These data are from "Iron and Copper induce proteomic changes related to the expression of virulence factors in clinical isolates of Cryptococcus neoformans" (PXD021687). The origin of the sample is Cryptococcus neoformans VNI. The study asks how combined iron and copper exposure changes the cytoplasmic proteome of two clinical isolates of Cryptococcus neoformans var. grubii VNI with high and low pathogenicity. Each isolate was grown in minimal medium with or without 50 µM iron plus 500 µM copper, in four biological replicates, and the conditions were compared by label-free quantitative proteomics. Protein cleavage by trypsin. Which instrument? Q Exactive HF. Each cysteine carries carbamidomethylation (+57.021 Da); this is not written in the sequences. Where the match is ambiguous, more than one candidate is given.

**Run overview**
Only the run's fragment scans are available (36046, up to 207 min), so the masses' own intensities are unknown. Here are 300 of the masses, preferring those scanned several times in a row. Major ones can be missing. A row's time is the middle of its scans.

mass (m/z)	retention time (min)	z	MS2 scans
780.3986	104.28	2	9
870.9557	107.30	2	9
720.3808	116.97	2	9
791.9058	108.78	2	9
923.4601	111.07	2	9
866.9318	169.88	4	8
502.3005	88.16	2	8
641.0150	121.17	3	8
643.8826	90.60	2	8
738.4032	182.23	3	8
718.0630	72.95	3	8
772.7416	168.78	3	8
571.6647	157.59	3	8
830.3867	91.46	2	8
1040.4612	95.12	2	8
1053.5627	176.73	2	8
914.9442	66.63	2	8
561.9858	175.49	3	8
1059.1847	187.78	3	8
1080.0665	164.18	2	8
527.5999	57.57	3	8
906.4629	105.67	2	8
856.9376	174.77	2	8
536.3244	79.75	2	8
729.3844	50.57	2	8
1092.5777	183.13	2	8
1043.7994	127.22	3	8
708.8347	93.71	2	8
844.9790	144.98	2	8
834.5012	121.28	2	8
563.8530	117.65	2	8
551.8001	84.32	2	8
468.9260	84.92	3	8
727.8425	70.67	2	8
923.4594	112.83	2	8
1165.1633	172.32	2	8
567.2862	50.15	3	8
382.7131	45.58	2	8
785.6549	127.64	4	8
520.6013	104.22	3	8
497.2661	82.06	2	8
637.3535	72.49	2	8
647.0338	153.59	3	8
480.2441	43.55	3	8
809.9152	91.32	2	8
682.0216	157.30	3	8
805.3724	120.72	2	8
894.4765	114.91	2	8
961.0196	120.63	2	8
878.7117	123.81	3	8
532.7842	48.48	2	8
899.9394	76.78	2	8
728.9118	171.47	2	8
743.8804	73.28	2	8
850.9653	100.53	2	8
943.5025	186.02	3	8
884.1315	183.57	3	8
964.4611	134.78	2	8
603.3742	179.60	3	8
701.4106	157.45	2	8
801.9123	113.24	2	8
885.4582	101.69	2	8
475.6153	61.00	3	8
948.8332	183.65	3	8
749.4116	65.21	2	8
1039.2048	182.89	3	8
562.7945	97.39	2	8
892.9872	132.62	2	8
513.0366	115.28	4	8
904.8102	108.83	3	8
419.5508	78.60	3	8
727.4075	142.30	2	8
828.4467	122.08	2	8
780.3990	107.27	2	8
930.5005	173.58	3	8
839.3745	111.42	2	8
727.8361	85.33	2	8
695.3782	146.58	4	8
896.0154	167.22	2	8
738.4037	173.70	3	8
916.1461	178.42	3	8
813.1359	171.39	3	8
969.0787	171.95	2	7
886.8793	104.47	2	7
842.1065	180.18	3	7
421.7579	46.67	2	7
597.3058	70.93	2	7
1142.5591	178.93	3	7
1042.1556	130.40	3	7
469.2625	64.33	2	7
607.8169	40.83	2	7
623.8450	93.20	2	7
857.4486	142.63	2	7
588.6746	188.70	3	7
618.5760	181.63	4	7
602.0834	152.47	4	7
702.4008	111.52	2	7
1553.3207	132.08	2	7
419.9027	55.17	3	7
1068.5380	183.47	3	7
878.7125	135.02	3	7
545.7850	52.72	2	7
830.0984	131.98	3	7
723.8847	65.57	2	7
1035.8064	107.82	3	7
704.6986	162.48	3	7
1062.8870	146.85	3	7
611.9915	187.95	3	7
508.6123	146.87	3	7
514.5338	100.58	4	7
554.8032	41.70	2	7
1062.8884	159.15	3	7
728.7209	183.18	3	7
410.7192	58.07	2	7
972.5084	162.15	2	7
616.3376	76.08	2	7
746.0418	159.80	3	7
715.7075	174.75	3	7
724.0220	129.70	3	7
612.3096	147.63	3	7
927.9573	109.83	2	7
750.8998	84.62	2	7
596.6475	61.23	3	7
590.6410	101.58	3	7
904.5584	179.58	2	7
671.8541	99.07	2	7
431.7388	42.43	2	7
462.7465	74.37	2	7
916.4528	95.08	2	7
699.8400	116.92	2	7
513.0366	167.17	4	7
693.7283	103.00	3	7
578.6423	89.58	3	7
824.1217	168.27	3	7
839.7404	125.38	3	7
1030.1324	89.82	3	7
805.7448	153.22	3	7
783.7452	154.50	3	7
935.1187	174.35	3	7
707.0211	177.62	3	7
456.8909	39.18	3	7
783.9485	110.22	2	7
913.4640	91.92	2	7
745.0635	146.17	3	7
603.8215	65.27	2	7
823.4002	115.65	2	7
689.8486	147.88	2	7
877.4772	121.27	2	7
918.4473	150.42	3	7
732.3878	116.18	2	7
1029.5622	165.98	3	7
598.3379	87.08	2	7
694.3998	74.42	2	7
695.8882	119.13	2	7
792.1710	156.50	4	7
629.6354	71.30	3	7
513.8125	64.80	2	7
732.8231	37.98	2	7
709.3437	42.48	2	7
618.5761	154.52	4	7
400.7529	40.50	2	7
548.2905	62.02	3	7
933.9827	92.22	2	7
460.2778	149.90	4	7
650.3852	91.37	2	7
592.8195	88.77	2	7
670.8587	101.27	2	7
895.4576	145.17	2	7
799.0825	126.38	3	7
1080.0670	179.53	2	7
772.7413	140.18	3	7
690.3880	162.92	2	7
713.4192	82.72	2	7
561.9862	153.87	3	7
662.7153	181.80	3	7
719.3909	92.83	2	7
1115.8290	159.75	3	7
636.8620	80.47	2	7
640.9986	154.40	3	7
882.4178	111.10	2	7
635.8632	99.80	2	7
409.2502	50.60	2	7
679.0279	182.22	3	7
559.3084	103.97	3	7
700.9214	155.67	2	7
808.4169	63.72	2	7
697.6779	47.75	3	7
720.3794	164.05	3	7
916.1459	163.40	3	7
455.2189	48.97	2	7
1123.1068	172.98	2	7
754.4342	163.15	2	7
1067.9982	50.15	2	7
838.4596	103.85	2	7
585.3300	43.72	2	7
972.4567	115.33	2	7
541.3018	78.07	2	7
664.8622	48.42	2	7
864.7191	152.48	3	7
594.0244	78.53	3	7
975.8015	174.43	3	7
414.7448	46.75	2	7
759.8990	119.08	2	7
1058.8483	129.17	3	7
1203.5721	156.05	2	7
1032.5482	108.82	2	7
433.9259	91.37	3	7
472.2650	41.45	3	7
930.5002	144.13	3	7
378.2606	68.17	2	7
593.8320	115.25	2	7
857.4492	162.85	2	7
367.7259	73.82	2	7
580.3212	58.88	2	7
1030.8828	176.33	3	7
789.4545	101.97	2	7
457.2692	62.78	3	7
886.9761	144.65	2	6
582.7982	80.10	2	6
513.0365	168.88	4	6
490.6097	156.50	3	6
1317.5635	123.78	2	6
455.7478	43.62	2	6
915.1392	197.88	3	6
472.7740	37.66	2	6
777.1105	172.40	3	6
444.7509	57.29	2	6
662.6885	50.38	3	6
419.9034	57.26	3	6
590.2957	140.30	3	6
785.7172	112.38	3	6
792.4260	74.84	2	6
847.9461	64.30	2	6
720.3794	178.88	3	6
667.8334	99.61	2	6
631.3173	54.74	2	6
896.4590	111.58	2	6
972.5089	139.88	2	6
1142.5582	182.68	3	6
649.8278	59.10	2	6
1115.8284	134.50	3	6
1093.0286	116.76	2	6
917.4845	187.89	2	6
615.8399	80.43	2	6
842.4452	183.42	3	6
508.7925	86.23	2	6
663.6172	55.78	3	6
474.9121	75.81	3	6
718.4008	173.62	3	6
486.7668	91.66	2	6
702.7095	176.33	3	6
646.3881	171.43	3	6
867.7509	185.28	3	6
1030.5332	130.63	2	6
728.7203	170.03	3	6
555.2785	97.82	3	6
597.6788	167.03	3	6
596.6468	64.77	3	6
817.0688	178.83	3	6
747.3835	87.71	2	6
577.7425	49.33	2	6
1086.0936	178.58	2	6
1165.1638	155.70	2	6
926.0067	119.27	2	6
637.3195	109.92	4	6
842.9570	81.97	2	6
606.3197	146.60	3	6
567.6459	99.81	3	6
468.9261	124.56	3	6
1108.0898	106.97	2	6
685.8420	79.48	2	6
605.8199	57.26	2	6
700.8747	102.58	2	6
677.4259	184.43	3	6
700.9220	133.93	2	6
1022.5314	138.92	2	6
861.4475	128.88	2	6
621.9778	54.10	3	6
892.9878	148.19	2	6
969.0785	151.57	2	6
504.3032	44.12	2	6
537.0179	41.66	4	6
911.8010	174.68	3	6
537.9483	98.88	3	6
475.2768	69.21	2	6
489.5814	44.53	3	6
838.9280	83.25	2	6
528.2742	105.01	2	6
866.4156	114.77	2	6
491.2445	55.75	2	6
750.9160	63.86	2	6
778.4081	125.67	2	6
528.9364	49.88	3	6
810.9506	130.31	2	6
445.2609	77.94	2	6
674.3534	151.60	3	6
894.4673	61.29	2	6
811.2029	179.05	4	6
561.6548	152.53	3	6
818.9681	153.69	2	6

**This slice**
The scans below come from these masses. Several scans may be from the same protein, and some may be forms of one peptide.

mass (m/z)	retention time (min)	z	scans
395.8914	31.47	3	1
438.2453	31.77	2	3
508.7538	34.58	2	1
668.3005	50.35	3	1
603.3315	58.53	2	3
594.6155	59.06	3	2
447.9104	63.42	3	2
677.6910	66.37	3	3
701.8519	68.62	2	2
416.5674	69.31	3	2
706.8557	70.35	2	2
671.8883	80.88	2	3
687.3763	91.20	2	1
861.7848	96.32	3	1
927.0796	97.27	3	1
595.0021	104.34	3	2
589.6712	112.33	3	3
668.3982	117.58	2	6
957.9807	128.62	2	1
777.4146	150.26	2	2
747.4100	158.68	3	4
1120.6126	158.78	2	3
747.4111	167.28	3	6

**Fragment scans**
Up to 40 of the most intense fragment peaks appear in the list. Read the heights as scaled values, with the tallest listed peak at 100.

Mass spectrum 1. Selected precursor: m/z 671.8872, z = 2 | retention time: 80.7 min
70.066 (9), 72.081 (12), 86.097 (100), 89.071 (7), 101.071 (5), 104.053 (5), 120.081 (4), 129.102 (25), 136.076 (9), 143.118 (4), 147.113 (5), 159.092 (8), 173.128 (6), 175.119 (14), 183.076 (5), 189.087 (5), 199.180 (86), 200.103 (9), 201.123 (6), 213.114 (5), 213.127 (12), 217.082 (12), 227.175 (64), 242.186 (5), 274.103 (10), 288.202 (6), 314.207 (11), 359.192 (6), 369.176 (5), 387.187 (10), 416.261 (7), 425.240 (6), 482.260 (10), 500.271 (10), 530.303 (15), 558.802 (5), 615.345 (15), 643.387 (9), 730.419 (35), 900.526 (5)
Likeliest peptide: ILSEGISLNQIR (99%)
Source protein: Peptide hydrolase (CNAG_00290, J9VIM6)
Assignments: 86.10 is immonium L/I, 199.18 is a2, 227.18 is b2, 730.42 is y6, 530.30 is y4, 615.35 is y11++, 175.12 is y1, 217.08 is internal SE, 314.21 is b3, 387.19 is internal LSEG, 500.27 is b5, 274.10 is internal SEG, 482.26 is b5-H2O, 643.39 is y5, 416.26 is y3, 288.20 is y2, 173.13 is internal LS-CO, 425.24 is b4-H2O, 201.12 is internal LS, 900.53 is y8, 101.07 is immonium Q, 189.09 is internal SE-CO, 558.80 is y10++

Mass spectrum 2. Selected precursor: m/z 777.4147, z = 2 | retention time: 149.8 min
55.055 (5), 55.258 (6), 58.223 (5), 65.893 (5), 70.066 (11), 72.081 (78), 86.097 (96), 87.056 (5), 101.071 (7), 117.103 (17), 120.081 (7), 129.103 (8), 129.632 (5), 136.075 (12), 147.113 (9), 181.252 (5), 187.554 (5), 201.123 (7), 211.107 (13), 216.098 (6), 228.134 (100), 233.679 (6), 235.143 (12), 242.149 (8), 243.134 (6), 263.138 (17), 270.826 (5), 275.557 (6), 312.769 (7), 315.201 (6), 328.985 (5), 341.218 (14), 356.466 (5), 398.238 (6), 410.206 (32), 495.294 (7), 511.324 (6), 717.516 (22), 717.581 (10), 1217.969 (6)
Likeliest peptide: none found

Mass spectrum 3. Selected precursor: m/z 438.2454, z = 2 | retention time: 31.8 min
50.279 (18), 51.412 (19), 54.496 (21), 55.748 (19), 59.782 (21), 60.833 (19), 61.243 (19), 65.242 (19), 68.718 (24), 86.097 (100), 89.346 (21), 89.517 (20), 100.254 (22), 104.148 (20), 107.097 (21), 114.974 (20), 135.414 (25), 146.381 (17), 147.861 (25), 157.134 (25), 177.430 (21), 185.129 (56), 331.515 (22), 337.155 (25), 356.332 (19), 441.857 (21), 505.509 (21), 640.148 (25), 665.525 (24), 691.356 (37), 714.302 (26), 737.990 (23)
Likeliest peptide: no reliable match

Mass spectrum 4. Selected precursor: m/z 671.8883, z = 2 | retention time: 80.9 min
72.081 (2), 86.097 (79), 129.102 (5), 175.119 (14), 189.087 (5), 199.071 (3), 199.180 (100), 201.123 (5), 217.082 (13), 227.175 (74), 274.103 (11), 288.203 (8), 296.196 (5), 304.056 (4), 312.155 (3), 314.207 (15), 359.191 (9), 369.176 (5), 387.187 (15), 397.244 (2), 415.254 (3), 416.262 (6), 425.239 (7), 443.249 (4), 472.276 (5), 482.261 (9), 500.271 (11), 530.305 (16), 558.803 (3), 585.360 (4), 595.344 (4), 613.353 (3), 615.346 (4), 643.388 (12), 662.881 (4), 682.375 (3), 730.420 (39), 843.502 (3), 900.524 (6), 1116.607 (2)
The same precursor as scan 1 and at about the same time. The peaks in common include that scan's y2, y3, y4, y5, y6, y8, y10++ and y11++.
Likeliest peptide: ILSEGISLNQIR (99%)
Source protein: Peptide hydrolase (CNAG_00290, J9VIM6)
Assignments: 199.18 is a2, 86.10 is immonium L/I, 227.18 is b2, 730.42 is y6, 530.31 is y4, 314.21 is b3, 387.19 is internal LSEG, 175.12 is y1, 217.08 is internal SE, 643.39 is y5, 274.10 is internal SEG, 500.27 is b5, 482.26 is b5-H2O, 288.20 is y2, 425.24 is b4-H2O, 416.26 is y3, 900.52 is y8, 296.20 is b3-H2O, 189.09 is internal SE-CO, 201.12 is internal LS, 472.28 is a5, 443.25 is b4, 585.36 is a6, 595.34 is b6-H2O, 615.35 is y11++, 662.88 is precursor-H2O++, 558.80 is y10++, 843.50 is y7, 613.35 is b6, 199.07 is internal SE-H2O, 682.38 is b7-H2O, 415.25 is a4, 1116.61 is y10

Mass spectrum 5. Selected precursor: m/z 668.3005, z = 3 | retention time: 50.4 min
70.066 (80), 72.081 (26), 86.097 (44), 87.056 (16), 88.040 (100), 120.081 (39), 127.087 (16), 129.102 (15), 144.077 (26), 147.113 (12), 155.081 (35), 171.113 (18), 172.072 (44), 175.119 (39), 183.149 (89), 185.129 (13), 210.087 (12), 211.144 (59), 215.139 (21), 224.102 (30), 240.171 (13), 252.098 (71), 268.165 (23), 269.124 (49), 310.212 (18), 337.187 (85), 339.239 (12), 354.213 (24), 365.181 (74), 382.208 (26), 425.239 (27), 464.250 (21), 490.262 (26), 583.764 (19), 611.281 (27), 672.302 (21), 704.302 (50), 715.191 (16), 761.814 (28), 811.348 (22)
Likeliest peptide: NGPIVDPM[Oxidation]YHNSGDISDR (90%)
Source protein: Peptide hydrolase (CNAG_00290, J9VIM6)
Assignments: 88.04 is immonium D, 183.15 is internal PI-CO, 70.07 is immonium P, 365.18 is b4-NH3, 252.10 is b3-NH3, 211.14 is internal PI, 704.30 is y12++, 269.12 is b3, 172.07 is b2, 86.10 is immonium L/I, 175.12 is y1, 155.08 is internal GP, 761.81 is y13++, 425.24 is internal PIVD, 611.28 is y16+++, 72.08 is immonium V, 144.08 is a2, 490.26 is y4, 382.21 is b4, 354.21 is a4, 268.17 is internal GPI, 811.35 is y14++, 672.30 is y12-CH4SO++, 464.25 is b5-NH3, 310.21 is internal PIV, 127.09 is internal GP-CO, 87.06 is a1

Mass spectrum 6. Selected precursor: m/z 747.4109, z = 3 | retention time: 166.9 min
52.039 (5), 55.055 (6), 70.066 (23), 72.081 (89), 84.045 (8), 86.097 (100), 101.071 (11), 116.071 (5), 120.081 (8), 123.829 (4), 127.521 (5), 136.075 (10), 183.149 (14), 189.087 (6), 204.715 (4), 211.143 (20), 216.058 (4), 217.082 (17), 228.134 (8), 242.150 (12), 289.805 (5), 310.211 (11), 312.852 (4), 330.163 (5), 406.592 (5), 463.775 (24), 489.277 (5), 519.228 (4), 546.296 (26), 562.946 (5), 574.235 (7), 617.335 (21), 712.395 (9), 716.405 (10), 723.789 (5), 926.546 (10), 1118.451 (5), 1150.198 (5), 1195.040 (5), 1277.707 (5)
Likeliest peptide: SELDELSSLLQVPLVAGTVNR (90%)
Source protein: Eukaryotic translation initiation factor 6 (TIF6, J9VT09)
Assignments: 86.10 is immonium L/I, 72.08 is immonium V, 546.30 is y5, 463.78 is y9++, 70.07 is immonium P, 617.34 is y6, 211.14 is internal PL, 217.08 is b2, 183.15 is internal PL-CO, 242.15 is internal LQ, 101.07 is immonium Q, 310.21 is internal VPL, 716.41 is y7, 926.55 is y9, 228.13 is internal QV, 84.05 is immonium E-H2O, 574.24 is b5, 189.09 is a2, 330.16 is b3, 489.28 is y4

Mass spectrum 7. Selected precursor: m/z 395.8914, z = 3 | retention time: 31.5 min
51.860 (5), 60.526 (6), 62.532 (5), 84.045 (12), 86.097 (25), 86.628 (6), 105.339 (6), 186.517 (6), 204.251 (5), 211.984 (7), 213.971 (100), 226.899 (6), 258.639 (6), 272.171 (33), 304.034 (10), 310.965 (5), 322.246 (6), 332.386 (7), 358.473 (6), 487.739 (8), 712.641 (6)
Likeliest peptide: none found

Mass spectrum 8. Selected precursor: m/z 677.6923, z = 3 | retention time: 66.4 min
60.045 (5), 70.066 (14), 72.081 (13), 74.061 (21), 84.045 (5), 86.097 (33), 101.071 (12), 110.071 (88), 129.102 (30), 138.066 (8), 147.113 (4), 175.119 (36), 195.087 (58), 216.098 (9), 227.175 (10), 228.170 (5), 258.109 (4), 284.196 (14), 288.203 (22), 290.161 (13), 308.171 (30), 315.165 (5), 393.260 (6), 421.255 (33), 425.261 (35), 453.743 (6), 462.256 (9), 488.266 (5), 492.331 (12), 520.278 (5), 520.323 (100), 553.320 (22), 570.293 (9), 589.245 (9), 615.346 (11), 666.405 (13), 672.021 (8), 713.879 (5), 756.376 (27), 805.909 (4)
Likeliest peptide: HGLLVPSSTTDQELQHLR (99%)
Source protein: Eukaryotic translation initiation factor 6 (TIF6, J9VT09)
Assignments: 520.32 is b5, 110.07 is immonium H, 195.09 is b2, 175.12 is y1, 425.26 is y3, 421.26 is b4, 86.10 is immonium L/I, 308.17 is b3, 756.38 is y13++, 288.20 is y2, 553.32 is y4, 74.06 is immonium T, 70.07 is immonium P, 284.20 is internal GLL, 666.41 is y5, 290.16 is b3-H2O, 72.08 is immonium V, 492.33 is a5, 101.07 is immonium Q, 227.18 is internal LL, 589.25 is internal PSSTTD, 570.29 is y9++, 462.26 is y7++, 672.02 is precursor-NH3+++, 453.74 is y7-NH3++, 393.26 is a4, 84.05 is immonium E-H2O, 488.27 is b10-H2O++, 60.05 is immonium S, 258.11 is internal QE, 805.91 is y14++

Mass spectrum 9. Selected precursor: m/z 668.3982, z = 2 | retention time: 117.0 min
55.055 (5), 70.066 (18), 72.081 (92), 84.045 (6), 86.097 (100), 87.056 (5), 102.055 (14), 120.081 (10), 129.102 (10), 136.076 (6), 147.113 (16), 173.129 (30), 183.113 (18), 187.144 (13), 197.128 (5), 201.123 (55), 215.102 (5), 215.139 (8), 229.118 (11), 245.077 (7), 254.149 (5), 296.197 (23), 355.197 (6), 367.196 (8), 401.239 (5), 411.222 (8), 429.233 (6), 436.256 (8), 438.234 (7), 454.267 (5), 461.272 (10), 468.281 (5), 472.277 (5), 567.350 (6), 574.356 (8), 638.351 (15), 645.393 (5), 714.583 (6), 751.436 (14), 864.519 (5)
Likeliest peptide: VTLSALLTVAGYK (99%)
Source protein: Peptide hydrolase (CNAG_00290, J9VIM6)
Assignments: 86.10 is immonium L/I, 72.08 is immonium V, 201.12 is b2, 173.13 is a2, 296.20 is b3-H2O, 183.11 is b2-H2O, 147.11 is y1, 638.35 is y6, 751.44 is y7, 187.14 is internal TL-CO, 129.10 is y1-H2O, 367.20 is y3, 215.14 is internal TL, 438.23 is y4, 136.08 is immonium Y, 567.35 is b6-H2O, 454.27 is b5-H2O, 197.13 is internal TL-H2O, 472.28 is b5, 401.24 is b4, 468.28 is y9++, 864.52 is y8

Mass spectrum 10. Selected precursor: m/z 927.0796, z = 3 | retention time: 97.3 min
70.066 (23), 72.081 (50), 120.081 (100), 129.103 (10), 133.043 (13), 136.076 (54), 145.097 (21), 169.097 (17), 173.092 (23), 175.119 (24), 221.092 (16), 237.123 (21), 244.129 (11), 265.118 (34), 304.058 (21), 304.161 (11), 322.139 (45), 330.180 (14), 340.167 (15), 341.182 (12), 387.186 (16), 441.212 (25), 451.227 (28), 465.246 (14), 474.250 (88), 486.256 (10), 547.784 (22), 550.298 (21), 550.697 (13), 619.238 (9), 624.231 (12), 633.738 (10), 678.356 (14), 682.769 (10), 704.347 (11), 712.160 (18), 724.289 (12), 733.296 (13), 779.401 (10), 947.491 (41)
Likeliest peptide: TAACCSDHQSFVTYGFPATQVFER (99%)
Source protein: Peptide hydrolase (CNAG_00290, J9VIM6)
Assignments: 120.08 is immonium F, 474.25 is y8++, 136.08 is immonium Y, 72.08 is immonium V, 322.14 is internal TYG, 947.49 is y8, 265.12 is internal TY, 451.23 is y3, 175.12 is y1, 173.09 is b2, 70.07 is immonium P, 547.78 is y9++, 550.30 is y4, 145.10 is a2, 237.12 is internal TY-CO, 169.10 is internal PA, 221.09 is internal YG, 465.25 is y8-H2O++, 678.36 is y5, 550.70 is b10-H2O++, 133.04 is immonium C(cam), 733.30 is b13++, 624.23 is b11-H2O++, 724.29 is b13-H2O++, 304.16 is y2, 244.13 is b3, 682.77 is b12++, 779.40 is y6

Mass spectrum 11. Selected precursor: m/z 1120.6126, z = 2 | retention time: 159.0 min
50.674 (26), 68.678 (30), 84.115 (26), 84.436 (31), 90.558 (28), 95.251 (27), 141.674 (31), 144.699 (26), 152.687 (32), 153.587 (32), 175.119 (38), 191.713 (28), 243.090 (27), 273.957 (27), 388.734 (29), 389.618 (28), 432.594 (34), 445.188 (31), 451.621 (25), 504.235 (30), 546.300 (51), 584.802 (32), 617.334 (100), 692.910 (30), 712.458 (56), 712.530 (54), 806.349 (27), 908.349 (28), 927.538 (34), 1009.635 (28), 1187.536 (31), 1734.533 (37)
Likeliest peptide: SELDELSSLLQVPLVAGTVNR (60%)
Source protein: Eukaryotic translation initiation factor 6 (TIF6, J9VT09), if the peptide is right
Assignments: 617.33 is y6, 546.30 is y5, 175.12 is y1, 445.19 is b4

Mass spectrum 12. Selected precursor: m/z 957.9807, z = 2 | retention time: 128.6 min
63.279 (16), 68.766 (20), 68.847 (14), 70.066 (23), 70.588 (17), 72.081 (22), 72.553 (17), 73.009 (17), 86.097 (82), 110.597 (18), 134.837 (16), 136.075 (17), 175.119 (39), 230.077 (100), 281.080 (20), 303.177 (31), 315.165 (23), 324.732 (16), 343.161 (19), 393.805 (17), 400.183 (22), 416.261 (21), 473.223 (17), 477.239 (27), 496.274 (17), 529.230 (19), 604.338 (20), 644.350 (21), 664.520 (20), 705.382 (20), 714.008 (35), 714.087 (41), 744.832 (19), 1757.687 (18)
Likeliest peptide: DNIGEGPLEVWTSTLQR (99%)
Source protein: fructose-2,6-bisphosphate 2-phosphatase (CNAG_04221, J9VRT2)
Assignments: 230.08 is b2, 86.10 is immonium L/I, 175.12 is y1, 303.18 is y2, 315.17 is a3, 70.07 is immonium P, 72.08 is immonium V, 400.18 is b4, 416.26 is y3, 604.34 is y5, 705.38 is y6, 343.16 is b3

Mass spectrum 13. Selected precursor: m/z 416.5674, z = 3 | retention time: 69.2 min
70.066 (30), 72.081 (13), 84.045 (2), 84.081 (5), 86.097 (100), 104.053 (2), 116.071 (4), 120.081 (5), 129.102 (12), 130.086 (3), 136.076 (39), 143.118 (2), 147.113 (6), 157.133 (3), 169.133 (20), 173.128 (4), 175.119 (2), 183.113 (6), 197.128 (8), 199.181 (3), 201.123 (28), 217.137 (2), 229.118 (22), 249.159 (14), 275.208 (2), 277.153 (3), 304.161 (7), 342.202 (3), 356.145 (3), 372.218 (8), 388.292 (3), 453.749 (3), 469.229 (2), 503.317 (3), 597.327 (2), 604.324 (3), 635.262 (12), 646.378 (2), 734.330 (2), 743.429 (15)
Likeliest peptide: no peptide assigned

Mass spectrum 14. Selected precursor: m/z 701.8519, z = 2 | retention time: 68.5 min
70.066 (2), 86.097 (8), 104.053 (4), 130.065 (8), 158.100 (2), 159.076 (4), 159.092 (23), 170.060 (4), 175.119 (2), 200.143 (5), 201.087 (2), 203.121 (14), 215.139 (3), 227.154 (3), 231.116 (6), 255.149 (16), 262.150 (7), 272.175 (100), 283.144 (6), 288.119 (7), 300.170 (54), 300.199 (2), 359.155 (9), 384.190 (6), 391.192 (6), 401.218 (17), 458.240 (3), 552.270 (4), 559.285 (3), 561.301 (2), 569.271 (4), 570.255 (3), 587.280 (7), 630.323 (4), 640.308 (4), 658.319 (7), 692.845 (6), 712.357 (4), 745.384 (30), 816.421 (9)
Likeliest peptide: WLTGEAPSGIESR (99%)
Source protein: Peptide hydrolase (CNAG_00290, J9VIM6)
Assignments: 272.18 is a2, 300.17 is b2, 745.38 is y7, 159.09 is immonium W, 401.22 is b3, 359.16 is internal TGEA, 816.42 is y8, 86.10 is immonium L/I, 587.28 is b5, 262.15 is y2, 288.12 is internal TGE, 658.32 is b6, 692.85 is precursor-H2O++, 391.19 is y3, 552.27 is y11++, 640.31 is b6-H2O, 630.32 is y6-H2O, 569.27 is b5-H2O, 159.08 is internal TG, 215.14 is internal LT, 458.24 is b4, 559.29 is a5, 561.30 is y5, 201.09 is internal EA, 70.07 is immonium P, 175.12 is y1

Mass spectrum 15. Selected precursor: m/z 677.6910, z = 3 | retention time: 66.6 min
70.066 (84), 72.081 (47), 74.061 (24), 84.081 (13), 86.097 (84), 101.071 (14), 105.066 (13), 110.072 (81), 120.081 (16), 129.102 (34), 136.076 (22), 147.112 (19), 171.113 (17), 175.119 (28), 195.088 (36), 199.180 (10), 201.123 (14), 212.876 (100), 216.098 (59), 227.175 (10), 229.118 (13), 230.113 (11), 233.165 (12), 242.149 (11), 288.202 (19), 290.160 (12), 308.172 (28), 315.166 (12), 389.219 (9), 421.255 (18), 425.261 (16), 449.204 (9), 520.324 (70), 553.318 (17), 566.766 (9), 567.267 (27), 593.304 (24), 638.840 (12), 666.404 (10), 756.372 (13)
The same precursor as scan 8 and at about the same time. Shared peaks include that scan's b4, b5, y1, y2, y3, y4, y5 and y13++.
Likeliest peptide: HGLLVPSSTTDQELQHLR (99%)
Source protein: Eukaryotic translation initiation factor 6 (TIF6, J9VT09)
Assignments: 86.10 is immonium L/I, 70.07 is immonium P, 110.07 is immonium H, 520.32 is b5, 72.08 is immonium V, 195.09 is b2, 175.12 is y1, 308.17 is b3, 74.06 is immonium T, 288.20 is y2, 421.26 is b4, 171.11 is internal GL, 553.32 is y4, 425.26 is y3, 101.07 is immonium Q, 756.37 is y13++, 290.16 is b3-H2O, 242.15 is internal LQ, 666.40 is y5, 199.18 is internal LL-CO, 227.18 is internal LL, 389.22 is y6-H2O++

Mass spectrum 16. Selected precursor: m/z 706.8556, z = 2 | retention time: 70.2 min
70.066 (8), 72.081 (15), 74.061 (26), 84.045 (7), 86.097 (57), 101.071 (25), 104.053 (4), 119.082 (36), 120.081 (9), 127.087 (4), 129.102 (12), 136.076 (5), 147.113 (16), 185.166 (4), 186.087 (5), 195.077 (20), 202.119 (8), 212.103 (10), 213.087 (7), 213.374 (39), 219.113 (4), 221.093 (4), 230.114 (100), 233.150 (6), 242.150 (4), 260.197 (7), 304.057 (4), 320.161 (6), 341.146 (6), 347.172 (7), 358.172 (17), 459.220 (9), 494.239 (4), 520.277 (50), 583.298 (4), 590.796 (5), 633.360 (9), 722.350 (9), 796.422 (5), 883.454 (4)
Likeliest peptide: TQQTASYLPFEK (99%)
Source protein: fructose-2,6-bisphosphate 2-phosphatase (CNAG_04221, J9VRT2)
Assignments: 230.11 is b2, 86.10 is immonium L/I, 520.28 is y4, 74.06 is a1, 101.07 is immonium Q, 358.17 is b3, 147.11 is y1, 129.10 is y1-H2O, 212.10 is b2-H2O, 633.36 is y5, 459.22 is b4, 120.08 is immonium F, 70.07 is immonium P, 202.12 is a2, 213.09 is b2-NH3, 84.05 is immonium E-H2O, 341.15 is b3-NH3, 136.08 is immonium Y, 796.42 is y6, 883.45 is y7, 583.30 is y10-H2O++

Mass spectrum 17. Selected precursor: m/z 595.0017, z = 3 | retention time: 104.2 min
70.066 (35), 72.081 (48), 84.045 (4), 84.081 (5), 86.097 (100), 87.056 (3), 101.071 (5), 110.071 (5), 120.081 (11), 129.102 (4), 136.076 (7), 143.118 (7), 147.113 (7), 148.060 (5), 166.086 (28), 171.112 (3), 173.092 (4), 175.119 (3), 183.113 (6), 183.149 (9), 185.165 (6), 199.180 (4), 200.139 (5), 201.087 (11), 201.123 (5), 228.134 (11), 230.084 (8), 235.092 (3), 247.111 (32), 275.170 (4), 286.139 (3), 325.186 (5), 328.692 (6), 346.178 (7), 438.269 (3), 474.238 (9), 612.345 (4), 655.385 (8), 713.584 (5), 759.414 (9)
Likeliest peptide: VM[Oxidation]VQPINIIFSHLQK (99%)
Source protein: Small nuclear ribonucleoprotein E (CNAG_04155, J9VYV7)
Assignments: 86.10 is immonium L/I, 72.08 is immonium V, 70.07 is immonium P, 247.11 is b2, 228.13 is internal VQ, 120.08 is immonium F, 474.24 is b4, 759.41 is y6, 655.39 is y11++, 147.11 is y1, 346.18 is b3, 183.11 is b2-CH4SO, 84.08 is immonium K-NH3, 110.07 is immonium H, 101.07 is immonium Q, 325.19 is internal VQP, 200.14 is internal VQ-CO, 612.35 is y5, 84.05 is immonium Q-NH3, 129.10 is y1-H2O, 275.17 is y2, 87.06 is immonium N, 438.27 is internal VQPI

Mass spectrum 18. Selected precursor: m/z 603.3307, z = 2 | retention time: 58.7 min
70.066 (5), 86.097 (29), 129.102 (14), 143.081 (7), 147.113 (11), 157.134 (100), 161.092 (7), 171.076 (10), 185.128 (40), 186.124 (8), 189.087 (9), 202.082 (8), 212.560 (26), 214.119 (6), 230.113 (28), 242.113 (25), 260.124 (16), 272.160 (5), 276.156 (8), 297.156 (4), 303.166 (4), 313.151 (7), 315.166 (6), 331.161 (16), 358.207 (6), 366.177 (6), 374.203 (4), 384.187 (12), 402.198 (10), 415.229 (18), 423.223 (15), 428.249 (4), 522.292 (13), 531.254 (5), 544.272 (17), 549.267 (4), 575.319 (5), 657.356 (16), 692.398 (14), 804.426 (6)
Likeliest peptide: AISNQGIVFEK (99%)
Source protein: Peptide hydrolase (CNAG_00290, J9VIM6)
Assignments: 157.13 is a2, 185.13 is b2, 86.10 is immonium L/I, 423.22 is y3, 129.10 is y1-H2O, 692.40 is y6, 522.29 is y4, 147.11 is y1, 202.08 is internal SN, 276.16 is y2, 315.17 is internal ISN, 272.16 is b3, 297.16 is internal ISN-H2O

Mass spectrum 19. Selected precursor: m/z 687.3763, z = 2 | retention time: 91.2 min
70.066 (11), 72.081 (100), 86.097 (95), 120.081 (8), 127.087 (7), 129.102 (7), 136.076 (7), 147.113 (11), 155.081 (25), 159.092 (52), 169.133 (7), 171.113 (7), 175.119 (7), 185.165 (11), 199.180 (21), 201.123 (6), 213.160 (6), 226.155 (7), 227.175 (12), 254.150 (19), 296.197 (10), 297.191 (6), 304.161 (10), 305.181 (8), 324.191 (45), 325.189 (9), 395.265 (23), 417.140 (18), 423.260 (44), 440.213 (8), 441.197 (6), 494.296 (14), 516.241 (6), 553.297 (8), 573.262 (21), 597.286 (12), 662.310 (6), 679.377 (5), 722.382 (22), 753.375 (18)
Likeliest peptide: GPVADIVPSLYSR (99%)
Source protein: Peptide hydrolase (CNAG_04502, J9VUX5)
Assignments: 72.08 is immonium V, 86.10 is immonium L/I, 155.08 is b2, 722.38 is y6, 254.15 is b3, 70.07 is immonium P, 185.17 is internal IV-CO, 325.19 is b4, 440.21 is b5, 553.30 is b6, 136.08 is immonium Y, 226.16 is a3, 127.09 is a2, 175.12 is y1, 171.11 is internal VA, 213.16 is internal IV, 297.19 is a4, 201.12 is internal SL

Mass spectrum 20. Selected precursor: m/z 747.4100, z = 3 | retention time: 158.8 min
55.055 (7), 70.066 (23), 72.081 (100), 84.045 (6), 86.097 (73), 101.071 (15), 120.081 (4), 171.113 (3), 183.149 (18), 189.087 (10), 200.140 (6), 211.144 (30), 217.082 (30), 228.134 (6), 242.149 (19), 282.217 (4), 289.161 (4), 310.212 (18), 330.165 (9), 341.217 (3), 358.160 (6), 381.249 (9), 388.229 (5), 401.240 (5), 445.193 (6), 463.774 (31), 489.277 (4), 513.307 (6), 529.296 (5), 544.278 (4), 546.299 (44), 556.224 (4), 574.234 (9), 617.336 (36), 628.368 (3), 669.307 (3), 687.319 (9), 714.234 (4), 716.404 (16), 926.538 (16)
Same precursor as scan 6, but 8 min earlier. Recurring here: that scan's b3, b5, y4, y5, y6, y7, y9 and y9++.
Likeliest peptide: SELDELSSLLQVPLVAGTVNR (99%)
Source protein: Eukaryotic translation initiation factor 6 (TIF6, J9VT09)
Assignments: 72.08 is immonium V, 86.10 is immonium L/I, 546.30 is y5, 617.34 is y6, 463.77 is y9++, 217.08 is b2, 211.14 is internal PL, 70.07 is immonium P, 242.15 is internal LQ, 183.15 is internal PL-CO, 310.21 is internal VPL, 716.40 is y7, 926.54 is y9, 101.07 is immonium Q, 189.09 is a2, 574.23 is b5, 687.32 is b6, 330.17 is b3, 381.25 is internal PLVA, 84.05 is immonium E-H2O, 358.16 is internal ELD, 445.19 is b4, 513.31 is y10++, 228.13 is internal QV, 200.14 is internal QV-CO, 388.23 is y3, 401.24 is internal LSSL, 489.28 is y4, 289.16 is y2, 556.22 is b5-H2O, 341.22 is internal LQV, 669.31 is b6-H2O, 171.11 is internal VA

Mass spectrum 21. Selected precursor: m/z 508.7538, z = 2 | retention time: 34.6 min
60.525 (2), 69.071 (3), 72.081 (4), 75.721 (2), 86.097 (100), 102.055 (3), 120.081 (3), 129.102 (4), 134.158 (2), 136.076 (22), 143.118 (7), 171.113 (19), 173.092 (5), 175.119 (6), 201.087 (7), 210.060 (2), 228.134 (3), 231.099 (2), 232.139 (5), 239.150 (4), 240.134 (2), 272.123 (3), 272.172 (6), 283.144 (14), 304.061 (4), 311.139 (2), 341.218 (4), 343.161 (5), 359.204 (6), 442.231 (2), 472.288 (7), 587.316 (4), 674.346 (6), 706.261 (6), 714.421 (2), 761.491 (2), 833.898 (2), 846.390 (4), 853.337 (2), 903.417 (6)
Likeliest peptide: IGGDSDLSPR (99%)
Source protein: fructose-2,6-bisphosphate 2-phosphatase (CNAG_04221, J9VRT2)
Assignments: 86.10 is immonium L/I, 171.11 is b2, 143.12 is a2, 472.29 is y4, 903.42 is y9, 674.35 is y6, 359.20 is y3, 175.12 is y1, 272.17 is y2, 343.16 is b4, 846.39 is y8, 587.32 is y5, 228.13 is b3

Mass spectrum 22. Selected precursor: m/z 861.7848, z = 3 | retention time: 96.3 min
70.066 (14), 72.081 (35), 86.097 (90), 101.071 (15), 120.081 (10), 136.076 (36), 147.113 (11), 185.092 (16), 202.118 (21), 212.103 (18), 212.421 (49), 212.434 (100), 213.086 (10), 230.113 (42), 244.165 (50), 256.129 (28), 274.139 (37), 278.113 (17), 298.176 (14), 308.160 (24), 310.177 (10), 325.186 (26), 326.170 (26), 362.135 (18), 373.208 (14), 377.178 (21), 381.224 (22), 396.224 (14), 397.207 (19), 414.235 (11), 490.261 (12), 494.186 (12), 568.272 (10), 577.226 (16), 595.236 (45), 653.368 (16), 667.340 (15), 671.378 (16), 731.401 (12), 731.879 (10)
Likeliest peptide: QTIAGNVLVGSYCALSNQGGLVHPK (60%)
Source protein: Eukaryotic translation initiation factor 6 (TIF6, J9VT09), if the peptide is right
Assignments: 86.10 is immonium L/I, 244.17 is y2, 230.11 is b2, 136.08 is immonium Y, 72.08 is immonium V, 326.17 is b3-NH3, 325.19 is b3-H2O, 381.22 is y3, 202.12 is a2, 397.21 is b4-NH3, 212.10 is b2-H2O, 667.34 is b7-NH3, 101.07 is a1, 396.22 is b4-H2O, 70.07 is immonium P, 414.24 is b4, 147.11 is y1, 568.27 is b6-NH3, 213.09 is b2-NH3
Probable co-eluting peptide: DTYNTPVTVQILSDR, charge 2, m/z 861.44; its peaks: 377.18 is y3, 490.26 is y4, 494.19 is b4, 595.24 is b5, 731.40 is y6

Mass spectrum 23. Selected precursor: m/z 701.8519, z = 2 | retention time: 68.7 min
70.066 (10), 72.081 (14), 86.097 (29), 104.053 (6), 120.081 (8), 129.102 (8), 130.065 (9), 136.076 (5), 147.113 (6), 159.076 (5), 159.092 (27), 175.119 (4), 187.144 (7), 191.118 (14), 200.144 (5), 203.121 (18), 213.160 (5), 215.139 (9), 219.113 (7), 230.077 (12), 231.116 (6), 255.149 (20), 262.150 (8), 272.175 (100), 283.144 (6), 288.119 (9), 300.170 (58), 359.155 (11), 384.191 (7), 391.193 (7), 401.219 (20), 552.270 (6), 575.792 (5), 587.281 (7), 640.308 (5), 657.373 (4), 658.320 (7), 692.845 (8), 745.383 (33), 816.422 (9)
Same precursor as scan 14 and at about the same time. Recurring here: scan 14's b5, b6, y1, y2, y3, y7, y8 and y11++.
Likeliest peptide: WLTGEAPSGIESR (99%)
Source protein: Peptide hydrolase (CNAG_00290, J9VIM6)
Assignments: 272.18 is a2, 300.17 is b2, 745.38 is y7, 86.10 is immonium L/I, 159.09 is immonium W, 401.22 is b3, 359.16 is internal TGEA, 70.07 is immonium P, 215.14 is internal LT, 816.42 is y8, 288.12 is internal TGE, 262.15 is y2, 692.85 is precursor-H2O++, 658.32 is b6, 391.19 is y3, 587.28 is b5, 187.14 is internal LT-CO, 552.27 is y11++, 159.08 is internal TG, 640.31 is b6-H2O, 175.12 is y1

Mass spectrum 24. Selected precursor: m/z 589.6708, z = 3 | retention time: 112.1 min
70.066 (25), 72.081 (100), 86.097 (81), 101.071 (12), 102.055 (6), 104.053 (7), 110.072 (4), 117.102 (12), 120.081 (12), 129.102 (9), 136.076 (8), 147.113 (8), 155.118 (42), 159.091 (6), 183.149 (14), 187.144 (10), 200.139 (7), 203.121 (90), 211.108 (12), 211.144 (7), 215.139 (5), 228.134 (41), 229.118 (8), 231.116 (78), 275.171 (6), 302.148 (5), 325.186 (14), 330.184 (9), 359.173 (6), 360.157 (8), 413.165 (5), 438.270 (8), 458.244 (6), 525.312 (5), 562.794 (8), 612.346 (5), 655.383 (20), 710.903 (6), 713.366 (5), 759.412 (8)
Compared with scan 17, the neutral mass is about 15.99 Da lighter. Shared peaks include scan 17's y1, y2, y5, y6 and y11++. Moved by the same mass: scan 17's b2 to 231.12, b3 to 330.18, b4 to 458.24.
Likeliest peptide: VMVQPINIIFSHLQK (99%)
Source protein: Small nuclear ribonucleoprotein E (CNAG_04155, J9VYV7)
Assignments: 72.08 is immonium V, 203.12 is a2, 86.10 is immonium L/I, 231.12 is b2, 228.13 is internal VQ, 70.07 is immonium P, 655.38 is y11++, 183.15 is internal PI-CO, 325.19 is internal VQP, 120.08 is immonium F, 101.07 is immonium Q, 129.10 is y1-H2O, 330.18 is b3, 147.11 is y1, 438.27 is internal VQPI, 759.41 is y6, 211.14 is internal PI, 104.05 is immonium M, 200.14 is internal VQ-CO, 359.17 is internal MVQ, 458.24 is b4, 275.17 is y2, 710.90 is y12-NH3++, 525.31 is y4, 612.35 is y5, 110.07 is immonium H

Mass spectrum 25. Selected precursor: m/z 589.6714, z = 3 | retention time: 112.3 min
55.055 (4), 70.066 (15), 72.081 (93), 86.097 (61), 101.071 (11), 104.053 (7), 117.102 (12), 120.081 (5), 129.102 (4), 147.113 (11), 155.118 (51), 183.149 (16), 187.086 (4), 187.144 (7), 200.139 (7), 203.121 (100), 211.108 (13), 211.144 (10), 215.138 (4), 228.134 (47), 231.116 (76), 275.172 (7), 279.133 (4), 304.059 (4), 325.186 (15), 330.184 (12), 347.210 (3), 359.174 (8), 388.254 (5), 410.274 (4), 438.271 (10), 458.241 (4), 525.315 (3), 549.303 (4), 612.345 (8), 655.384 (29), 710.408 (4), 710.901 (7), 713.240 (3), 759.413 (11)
Same precursor as scan 24 and at about the same time. Shared peaks include scan 24's b3, b4, y1, y2, y4, y5, y6 and y11++.
Likeliest peptide: VMVQPINIIFSHLQK (99%)
Source protein: Small nuclear ribonucleoprotein E (CNAG_04155, J9VYV7)
Assignments: 203.12 is a2, 72.08 is immonium V, 231.12 is b2, 86.10 is immonium L/I, 228.13 is internal VQ, 655.38 is y11++, 183.15 is internal PI-CO, 325.19 is internal VQP, 70.07 is immonium P, 330.18 is b3, 101.07 is immonium Q, 147.11 is y1, 759.41 is y6, 211.14 is internal PI, 438.27 is internal VQPI, 359.17 is internal MVQ, 612.35 is y5, 710.90 is y12-NH3++, 104.05 is immonium M, 275.17 is y2, 200.14 is internal VQ-CO, 120.08 is immonium F, 388.25 is y3, 710.41 is y12-H2O++, 129.10 is y1-H2O, 458.24 is b4, 525.32 is y4

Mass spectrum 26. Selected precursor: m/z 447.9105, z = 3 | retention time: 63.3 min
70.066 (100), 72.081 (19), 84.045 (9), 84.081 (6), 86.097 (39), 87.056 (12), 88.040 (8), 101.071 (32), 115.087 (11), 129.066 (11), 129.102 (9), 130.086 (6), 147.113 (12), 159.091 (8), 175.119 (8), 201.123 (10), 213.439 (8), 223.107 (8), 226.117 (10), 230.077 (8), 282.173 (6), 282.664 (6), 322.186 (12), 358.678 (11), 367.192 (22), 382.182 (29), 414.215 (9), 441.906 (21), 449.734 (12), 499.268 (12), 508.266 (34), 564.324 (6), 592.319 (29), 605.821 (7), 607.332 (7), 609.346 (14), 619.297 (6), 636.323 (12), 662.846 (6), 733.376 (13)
Likeliest peptide: QNRPLPQWFR (99%)
Source protein: Large ribosomal subunit protein eL39 (CNAG_01455, J9VPZ8)
Assignments: 70.07 is immonium P, 86.10 is immonium L/I, 508.27 is y3, 101.07 is a1, 382.18 is b3-NH3, 592.32 is b5-NH3, 367.19 is y5++, 441.91 is precursor-H2O+++, 609.35 is b5, 733.38 is y5, 87.06 is immonium N, 636.32 is y4, 322.19 is y2, 358.68 is y5-NH3++, 226.12 is internal PQ, 84.05 is immonium Q-NH3, 175.12 is y1, 159.09 is immonium W, 607.33 is y9++, 619.30 is y4-NH3

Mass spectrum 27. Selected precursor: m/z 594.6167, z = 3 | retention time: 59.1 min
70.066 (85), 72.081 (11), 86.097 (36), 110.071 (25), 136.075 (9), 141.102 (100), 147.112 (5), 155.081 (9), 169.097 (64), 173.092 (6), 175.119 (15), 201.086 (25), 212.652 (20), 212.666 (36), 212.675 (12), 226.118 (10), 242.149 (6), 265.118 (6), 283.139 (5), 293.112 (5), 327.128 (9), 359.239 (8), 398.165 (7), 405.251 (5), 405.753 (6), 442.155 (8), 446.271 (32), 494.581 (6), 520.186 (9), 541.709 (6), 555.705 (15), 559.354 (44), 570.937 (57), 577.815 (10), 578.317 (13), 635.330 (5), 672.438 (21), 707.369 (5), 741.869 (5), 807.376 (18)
Likeliest peptide: APGGDDDGSGSGHLLSLAR (99%)
Source protein: Peptide hydrolase (CNAG_00290, J9VIM6)
Assignments: 141.10 is a2, 70.07 is immonium P, 169.10 is b2, 570.94 is y18+++, 559.35 is y5, 86.10 is immonium L/I, 446.27 is y4, 110.07 is immonium H, 672.44 is y6, 807.38 is y17++, 555.71 is b13++, 175.12 is y1, 578.32 is y12++ 13C, 226.12 is b3, 577.82 is y12++, 155.08 is internal PG, 327.13 is internal PGGD, 359.24 is y3, 442.16 is internal PGGDD, 398.17 is b5, 283.14 is b4, 635.33 is y13++, 405.25 is y7++

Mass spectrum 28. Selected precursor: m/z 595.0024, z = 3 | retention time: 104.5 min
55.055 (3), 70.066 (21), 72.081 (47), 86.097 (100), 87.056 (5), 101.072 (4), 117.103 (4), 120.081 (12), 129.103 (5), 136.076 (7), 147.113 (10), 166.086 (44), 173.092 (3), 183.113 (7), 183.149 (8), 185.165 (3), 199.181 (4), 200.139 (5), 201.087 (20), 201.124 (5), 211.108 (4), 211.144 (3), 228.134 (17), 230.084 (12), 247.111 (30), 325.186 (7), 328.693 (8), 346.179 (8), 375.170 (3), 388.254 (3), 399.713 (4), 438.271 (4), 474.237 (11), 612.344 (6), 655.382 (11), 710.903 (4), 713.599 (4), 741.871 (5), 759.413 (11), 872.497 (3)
The same precursor as scan 17 and at about the same time. The peaks in common include scan 17's b2, b3, b4, y1, y5, y6 and y11++.
Likeliest peptide: VM[Oxidation]VQPINIIFSHLQK (99%)
Source protein: Small nuclear ribonucleoprotein E (CNAG_04155, J9VYV7)
Assignments: 86.10 is immonium L/I, 72.08 is immonium V, 247.11 is b2, 70.07 is immonium P, 228.13 is internal VQ, 120.08 is immonium F, 655.38 is y11++, 474.24 is b4, 759.41 is y6, 147.11 is y1, 183.15 is internal PI-CO, 346.18 is b3, 183.11 is b2-CH4SO, 325.19 is internal VQP, 612.34 is y5, 129.10 is y1-H2O, 87.06 is immonium N, 200.14 is internal VQ-CO, 101.07 is immonium Q, 710.90 is y12-NH3++, 438.27 is internal VQPI, 388.25 is y3, 375.17 is internal M[Oxidation]VQ, 211.14 is internal PI, 872.50 is y7

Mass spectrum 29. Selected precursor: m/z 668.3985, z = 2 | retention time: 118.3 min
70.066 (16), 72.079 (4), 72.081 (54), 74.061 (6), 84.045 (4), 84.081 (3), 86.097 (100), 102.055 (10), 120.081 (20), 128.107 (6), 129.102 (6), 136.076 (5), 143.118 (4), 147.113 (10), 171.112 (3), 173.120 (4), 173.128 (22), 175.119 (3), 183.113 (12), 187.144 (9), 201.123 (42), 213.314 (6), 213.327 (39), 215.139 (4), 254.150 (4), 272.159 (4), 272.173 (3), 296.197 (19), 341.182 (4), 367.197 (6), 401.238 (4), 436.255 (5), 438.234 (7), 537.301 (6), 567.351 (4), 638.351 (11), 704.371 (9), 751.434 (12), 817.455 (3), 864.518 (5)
The same precursor as scan 9. The peaks in common include scan 9's b2, b4, y1, y3, y4, y6, y7 and y8.
Likeliest peptide: VTLSALLTVAGYK (99%)
Source protein: Peptide hydrolase (CNAG_00290, J9VIM6)
Assignments: 86.10 is immonium L/I, 72.08 is immonium V, 201.12 is b2, 173.13 is a2, 296.20 is b3-H2O, 183.11 is b2-H2O, 751.43 is y7, 638.35 is y6, 147.11 is y1, 187.14 is internal TL-CO, 438.23 is y4, 74.06 is immonium T, 129.10 is y1-H2O, 537.30 is y5, 367.20 is y3, 864.52 is y8, 136.08 is immonium Y, 254.15 is internal LSA-H2O, 143.12 is internal VA-CO, 215.14 is internal TL, 567.35 is b6-H2O, 401.24 is b4, 272.16 is internal LSA, 84.08 is immonium K-NH3, 171.11 is internal VA

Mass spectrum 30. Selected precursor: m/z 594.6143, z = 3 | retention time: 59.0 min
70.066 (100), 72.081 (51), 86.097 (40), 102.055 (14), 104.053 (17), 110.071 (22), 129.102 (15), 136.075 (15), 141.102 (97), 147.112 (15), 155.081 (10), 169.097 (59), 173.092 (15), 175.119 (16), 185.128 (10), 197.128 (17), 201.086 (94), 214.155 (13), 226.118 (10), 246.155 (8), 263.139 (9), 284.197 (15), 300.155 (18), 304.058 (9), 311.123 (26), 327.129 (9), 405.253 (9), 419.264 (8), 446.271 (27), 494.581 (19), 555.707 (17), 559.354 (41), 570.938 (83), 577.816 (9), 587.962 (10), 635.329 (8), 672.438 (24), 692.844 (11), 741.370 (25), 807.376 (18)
Same precursor as scan 27 and at about the same time. Recurring here: that scan's y4, y5, y6, y7++, y12++, y13++, y17++ and y18+++.
Likeliest peptide: APGGDDDGSGSGHLLSLAR (90%)
Source protein: Peptide hydrolase (CNAG_00290, J9VIM6)
Assignments: 70.07 is immonium P, 141.10 is a2, 570.94 is y18+++, 169.10 is b2, 559.35 is y5, 86.10 is immonium L/I, 446.27 is y4, 672.44 is y6, 110.07 is immonium H, 807.38 is y17++, 555.71 is b13++, 175.12 is y1, 692.84 is y14++, 155.08 is internal PG, 185.13 is internal LA, 226.12 is b3, 577.82 is y12++, 327.13 is internal PGGD, 405.25 is y7++, 246.16 is y2, 635.33 is y13++

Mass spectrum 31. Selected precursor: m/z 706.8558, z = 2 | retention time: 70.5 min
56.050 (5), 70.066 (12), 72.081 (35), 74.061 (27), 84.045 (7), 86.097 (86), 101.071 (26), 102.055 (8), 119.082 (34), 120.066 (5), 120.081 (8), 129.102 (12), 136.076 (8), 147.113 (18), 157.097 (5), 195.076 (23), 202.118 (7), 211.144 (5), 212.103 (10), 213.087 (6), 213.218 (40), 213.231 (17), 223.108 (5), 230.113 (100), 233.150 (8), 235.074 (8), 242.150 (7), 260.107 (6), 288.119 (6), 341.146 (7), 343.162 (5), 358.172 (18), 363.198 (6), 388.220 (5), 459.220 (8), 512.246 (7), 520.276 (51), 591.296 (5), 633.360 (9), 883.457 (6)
Same precursor as scan 16 and at about the same time. Recurring here: that scan's b2, b3, b4, y1, y4, y5 and y7.
Likeliest peptide: TQQTASYLPFEK (99%)
Source protein: fructose-2,6-bisphosphate 2-phosphatase (CNAG_04221, J9VRT2)
Assignments: 230.11 is b2, 86.10 is immonium L/I, 520.28 is y4, 74.06 is a1, 101.07 is immonium Q, 358.17 is b3, 147.11 is y1, 70.07 is immonium P, 129.10 is y1-H2O, 212.10 is b2-H2O, 633.36 is y5, 120.08 is immonium F, 102.06 is immonium E, 136.08 is immonium Y, 459.22 is b4, 84.05 is immonium E-H2O, 341.15 is b3-NH3, 202.12 is a2, 512.25 is b5-H2O, 883.46 is y7, 213.09 is b2-NH3, 211.14 is internal LP

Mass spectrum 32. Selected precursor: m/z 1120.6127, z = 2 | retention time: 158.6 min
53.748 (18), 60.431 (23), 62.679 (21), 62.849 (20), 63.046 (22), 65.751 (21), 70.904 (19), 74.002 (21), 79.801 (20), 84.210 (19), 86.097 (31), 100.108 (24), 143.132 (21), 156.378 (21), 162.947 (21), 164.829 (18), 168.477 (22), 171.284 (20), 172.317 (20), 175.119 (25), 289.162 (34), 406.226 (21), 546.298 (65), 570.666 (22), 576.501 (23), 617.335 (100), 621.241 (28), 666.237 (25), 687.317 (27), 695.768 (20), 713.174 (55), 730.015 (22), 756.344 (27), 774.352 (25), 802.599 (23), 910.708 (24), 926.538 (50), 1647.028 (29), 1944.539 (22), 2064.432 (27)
The same neutral mass as scan 6, in a different charge state, but 8 min earlier. The peaks in common include scan 6's y5, y6 and y9.
Likeliest peptide: SELDELSSLLQVPLVAGTVNR (90%)
Source protein: Eukaryotic translation initiation factor 6 (TIF6, J9VT09)
Assignments: 617.34 is y6, 546.30 is y5, 926.54 is y9, 289.16 is y2, 86.10 is immonium L/I, 687.32 is b6, 756.34 is b7-H2O, 774.35 is b7, 175.12 is y1

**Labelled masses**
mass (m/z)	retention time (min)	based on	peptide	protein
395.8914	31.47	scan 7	unknown	-
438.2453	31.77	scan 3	unknown	-
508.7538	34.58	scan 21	IGGDSDLSPR	fructose-2,6-bisphosphate 2-phosphatase (J9VRT2)
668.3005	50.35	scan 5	NGPIVDPM[Oxidation]YHNSGDISDR	Peptide hydrolase (J9VIM6)
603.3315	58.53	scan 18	AISNQGIVFEK	Peptide hydrolase (J9VIM6)
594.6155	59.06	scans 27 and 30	APGGDDDGSGSGHLLSLAR	Peptide hydrolase (J9VIM6)
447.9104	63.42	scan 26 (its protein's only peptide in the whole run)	QNRPLPQWFR	Large ribosomal subunit protein eL39 (J9VPZ8) (rests on one peptide)
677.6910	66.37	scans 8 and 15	HGLLVPSSTTDQELQHLR	TIF6
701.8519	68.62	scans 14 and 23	WLTGEAPSGIESR	Peptide hydrolase (J9VIM6)
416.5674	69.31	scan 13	unknown	-
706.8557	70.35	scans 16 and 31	TQQTASYLPFEK	fructose-2,6-bisphosphate 2-phosphatase (J9VRT2)
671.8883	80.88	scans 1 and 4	ILSEGISLNQIR	Peptide hydrolase (J9VIM6)
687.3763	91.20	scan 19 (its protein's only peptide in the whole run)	GPVADIVPSLYSR	Peptide hydrolase (J9VUX5) (rests on one peptide)
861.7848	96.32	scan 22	QTIAGNVLVGSYCALSNQGGLVHPK (uncertain)	TIF6, if the peptide is right
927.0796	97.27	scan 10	TAACCSDHQSFVTYGFPATQVFER	Peptide hydrolase (J9VIM6)
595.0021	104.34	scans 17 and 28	VM[Oxidation]VQPINIIFSHLQK	Small nuclear ribonucleoprotein E (J9VYV7)
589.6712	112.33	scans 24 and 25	VMVQPINIIFSHLQK	Small nuclear ribonucleoprotein E (J9VYV7)
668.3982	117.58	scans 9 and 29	VTLSALLTVAGYK	Peptide hydrolase (J9VIM6)
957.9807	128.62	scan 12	DNIGEGPLEVWTSTLQR	fructose-2,6-bisphosphate 2-phosphatase (J9VRT2)
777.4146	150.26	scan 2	unknown	-
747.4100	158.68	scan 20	SELDELSSLLQVPLVAGTVNR	TIF6
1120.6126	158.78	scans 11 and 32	SELDELSSLLQVPLVAGTVNR	TIF6
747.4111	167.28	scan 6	SELDELSSLLQVPLVAGTVNR	TIF6

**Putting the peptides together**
- Scans 1, 4, 5, 9, 10, 14, 18, 23, 27, 29 and 30: 7 peptides of Peptide hydrolase (CNAG_00290, J9VIM6). These scans cover residues 237-248, 253-265, 334-363, 445-486 and 500-512 of its 516 residues.
- Scans 6, 8, 15, 20 and 32: 2 peptides of Eukaryotic translation initiation factor 6 (TIF6, J9VT09). These scans cover residues 68-85 and 168-188 of its 245 residues. Scans 11 and 22 may belong here too.
- Scans 12, 16, 21 and 31: 3 peptides of fructose-2,6-bisphosphate 2-phosphatase (CNAG_04221, J9VRT2). These scans cover residues 408-417 and 431-459 of its 656 residues.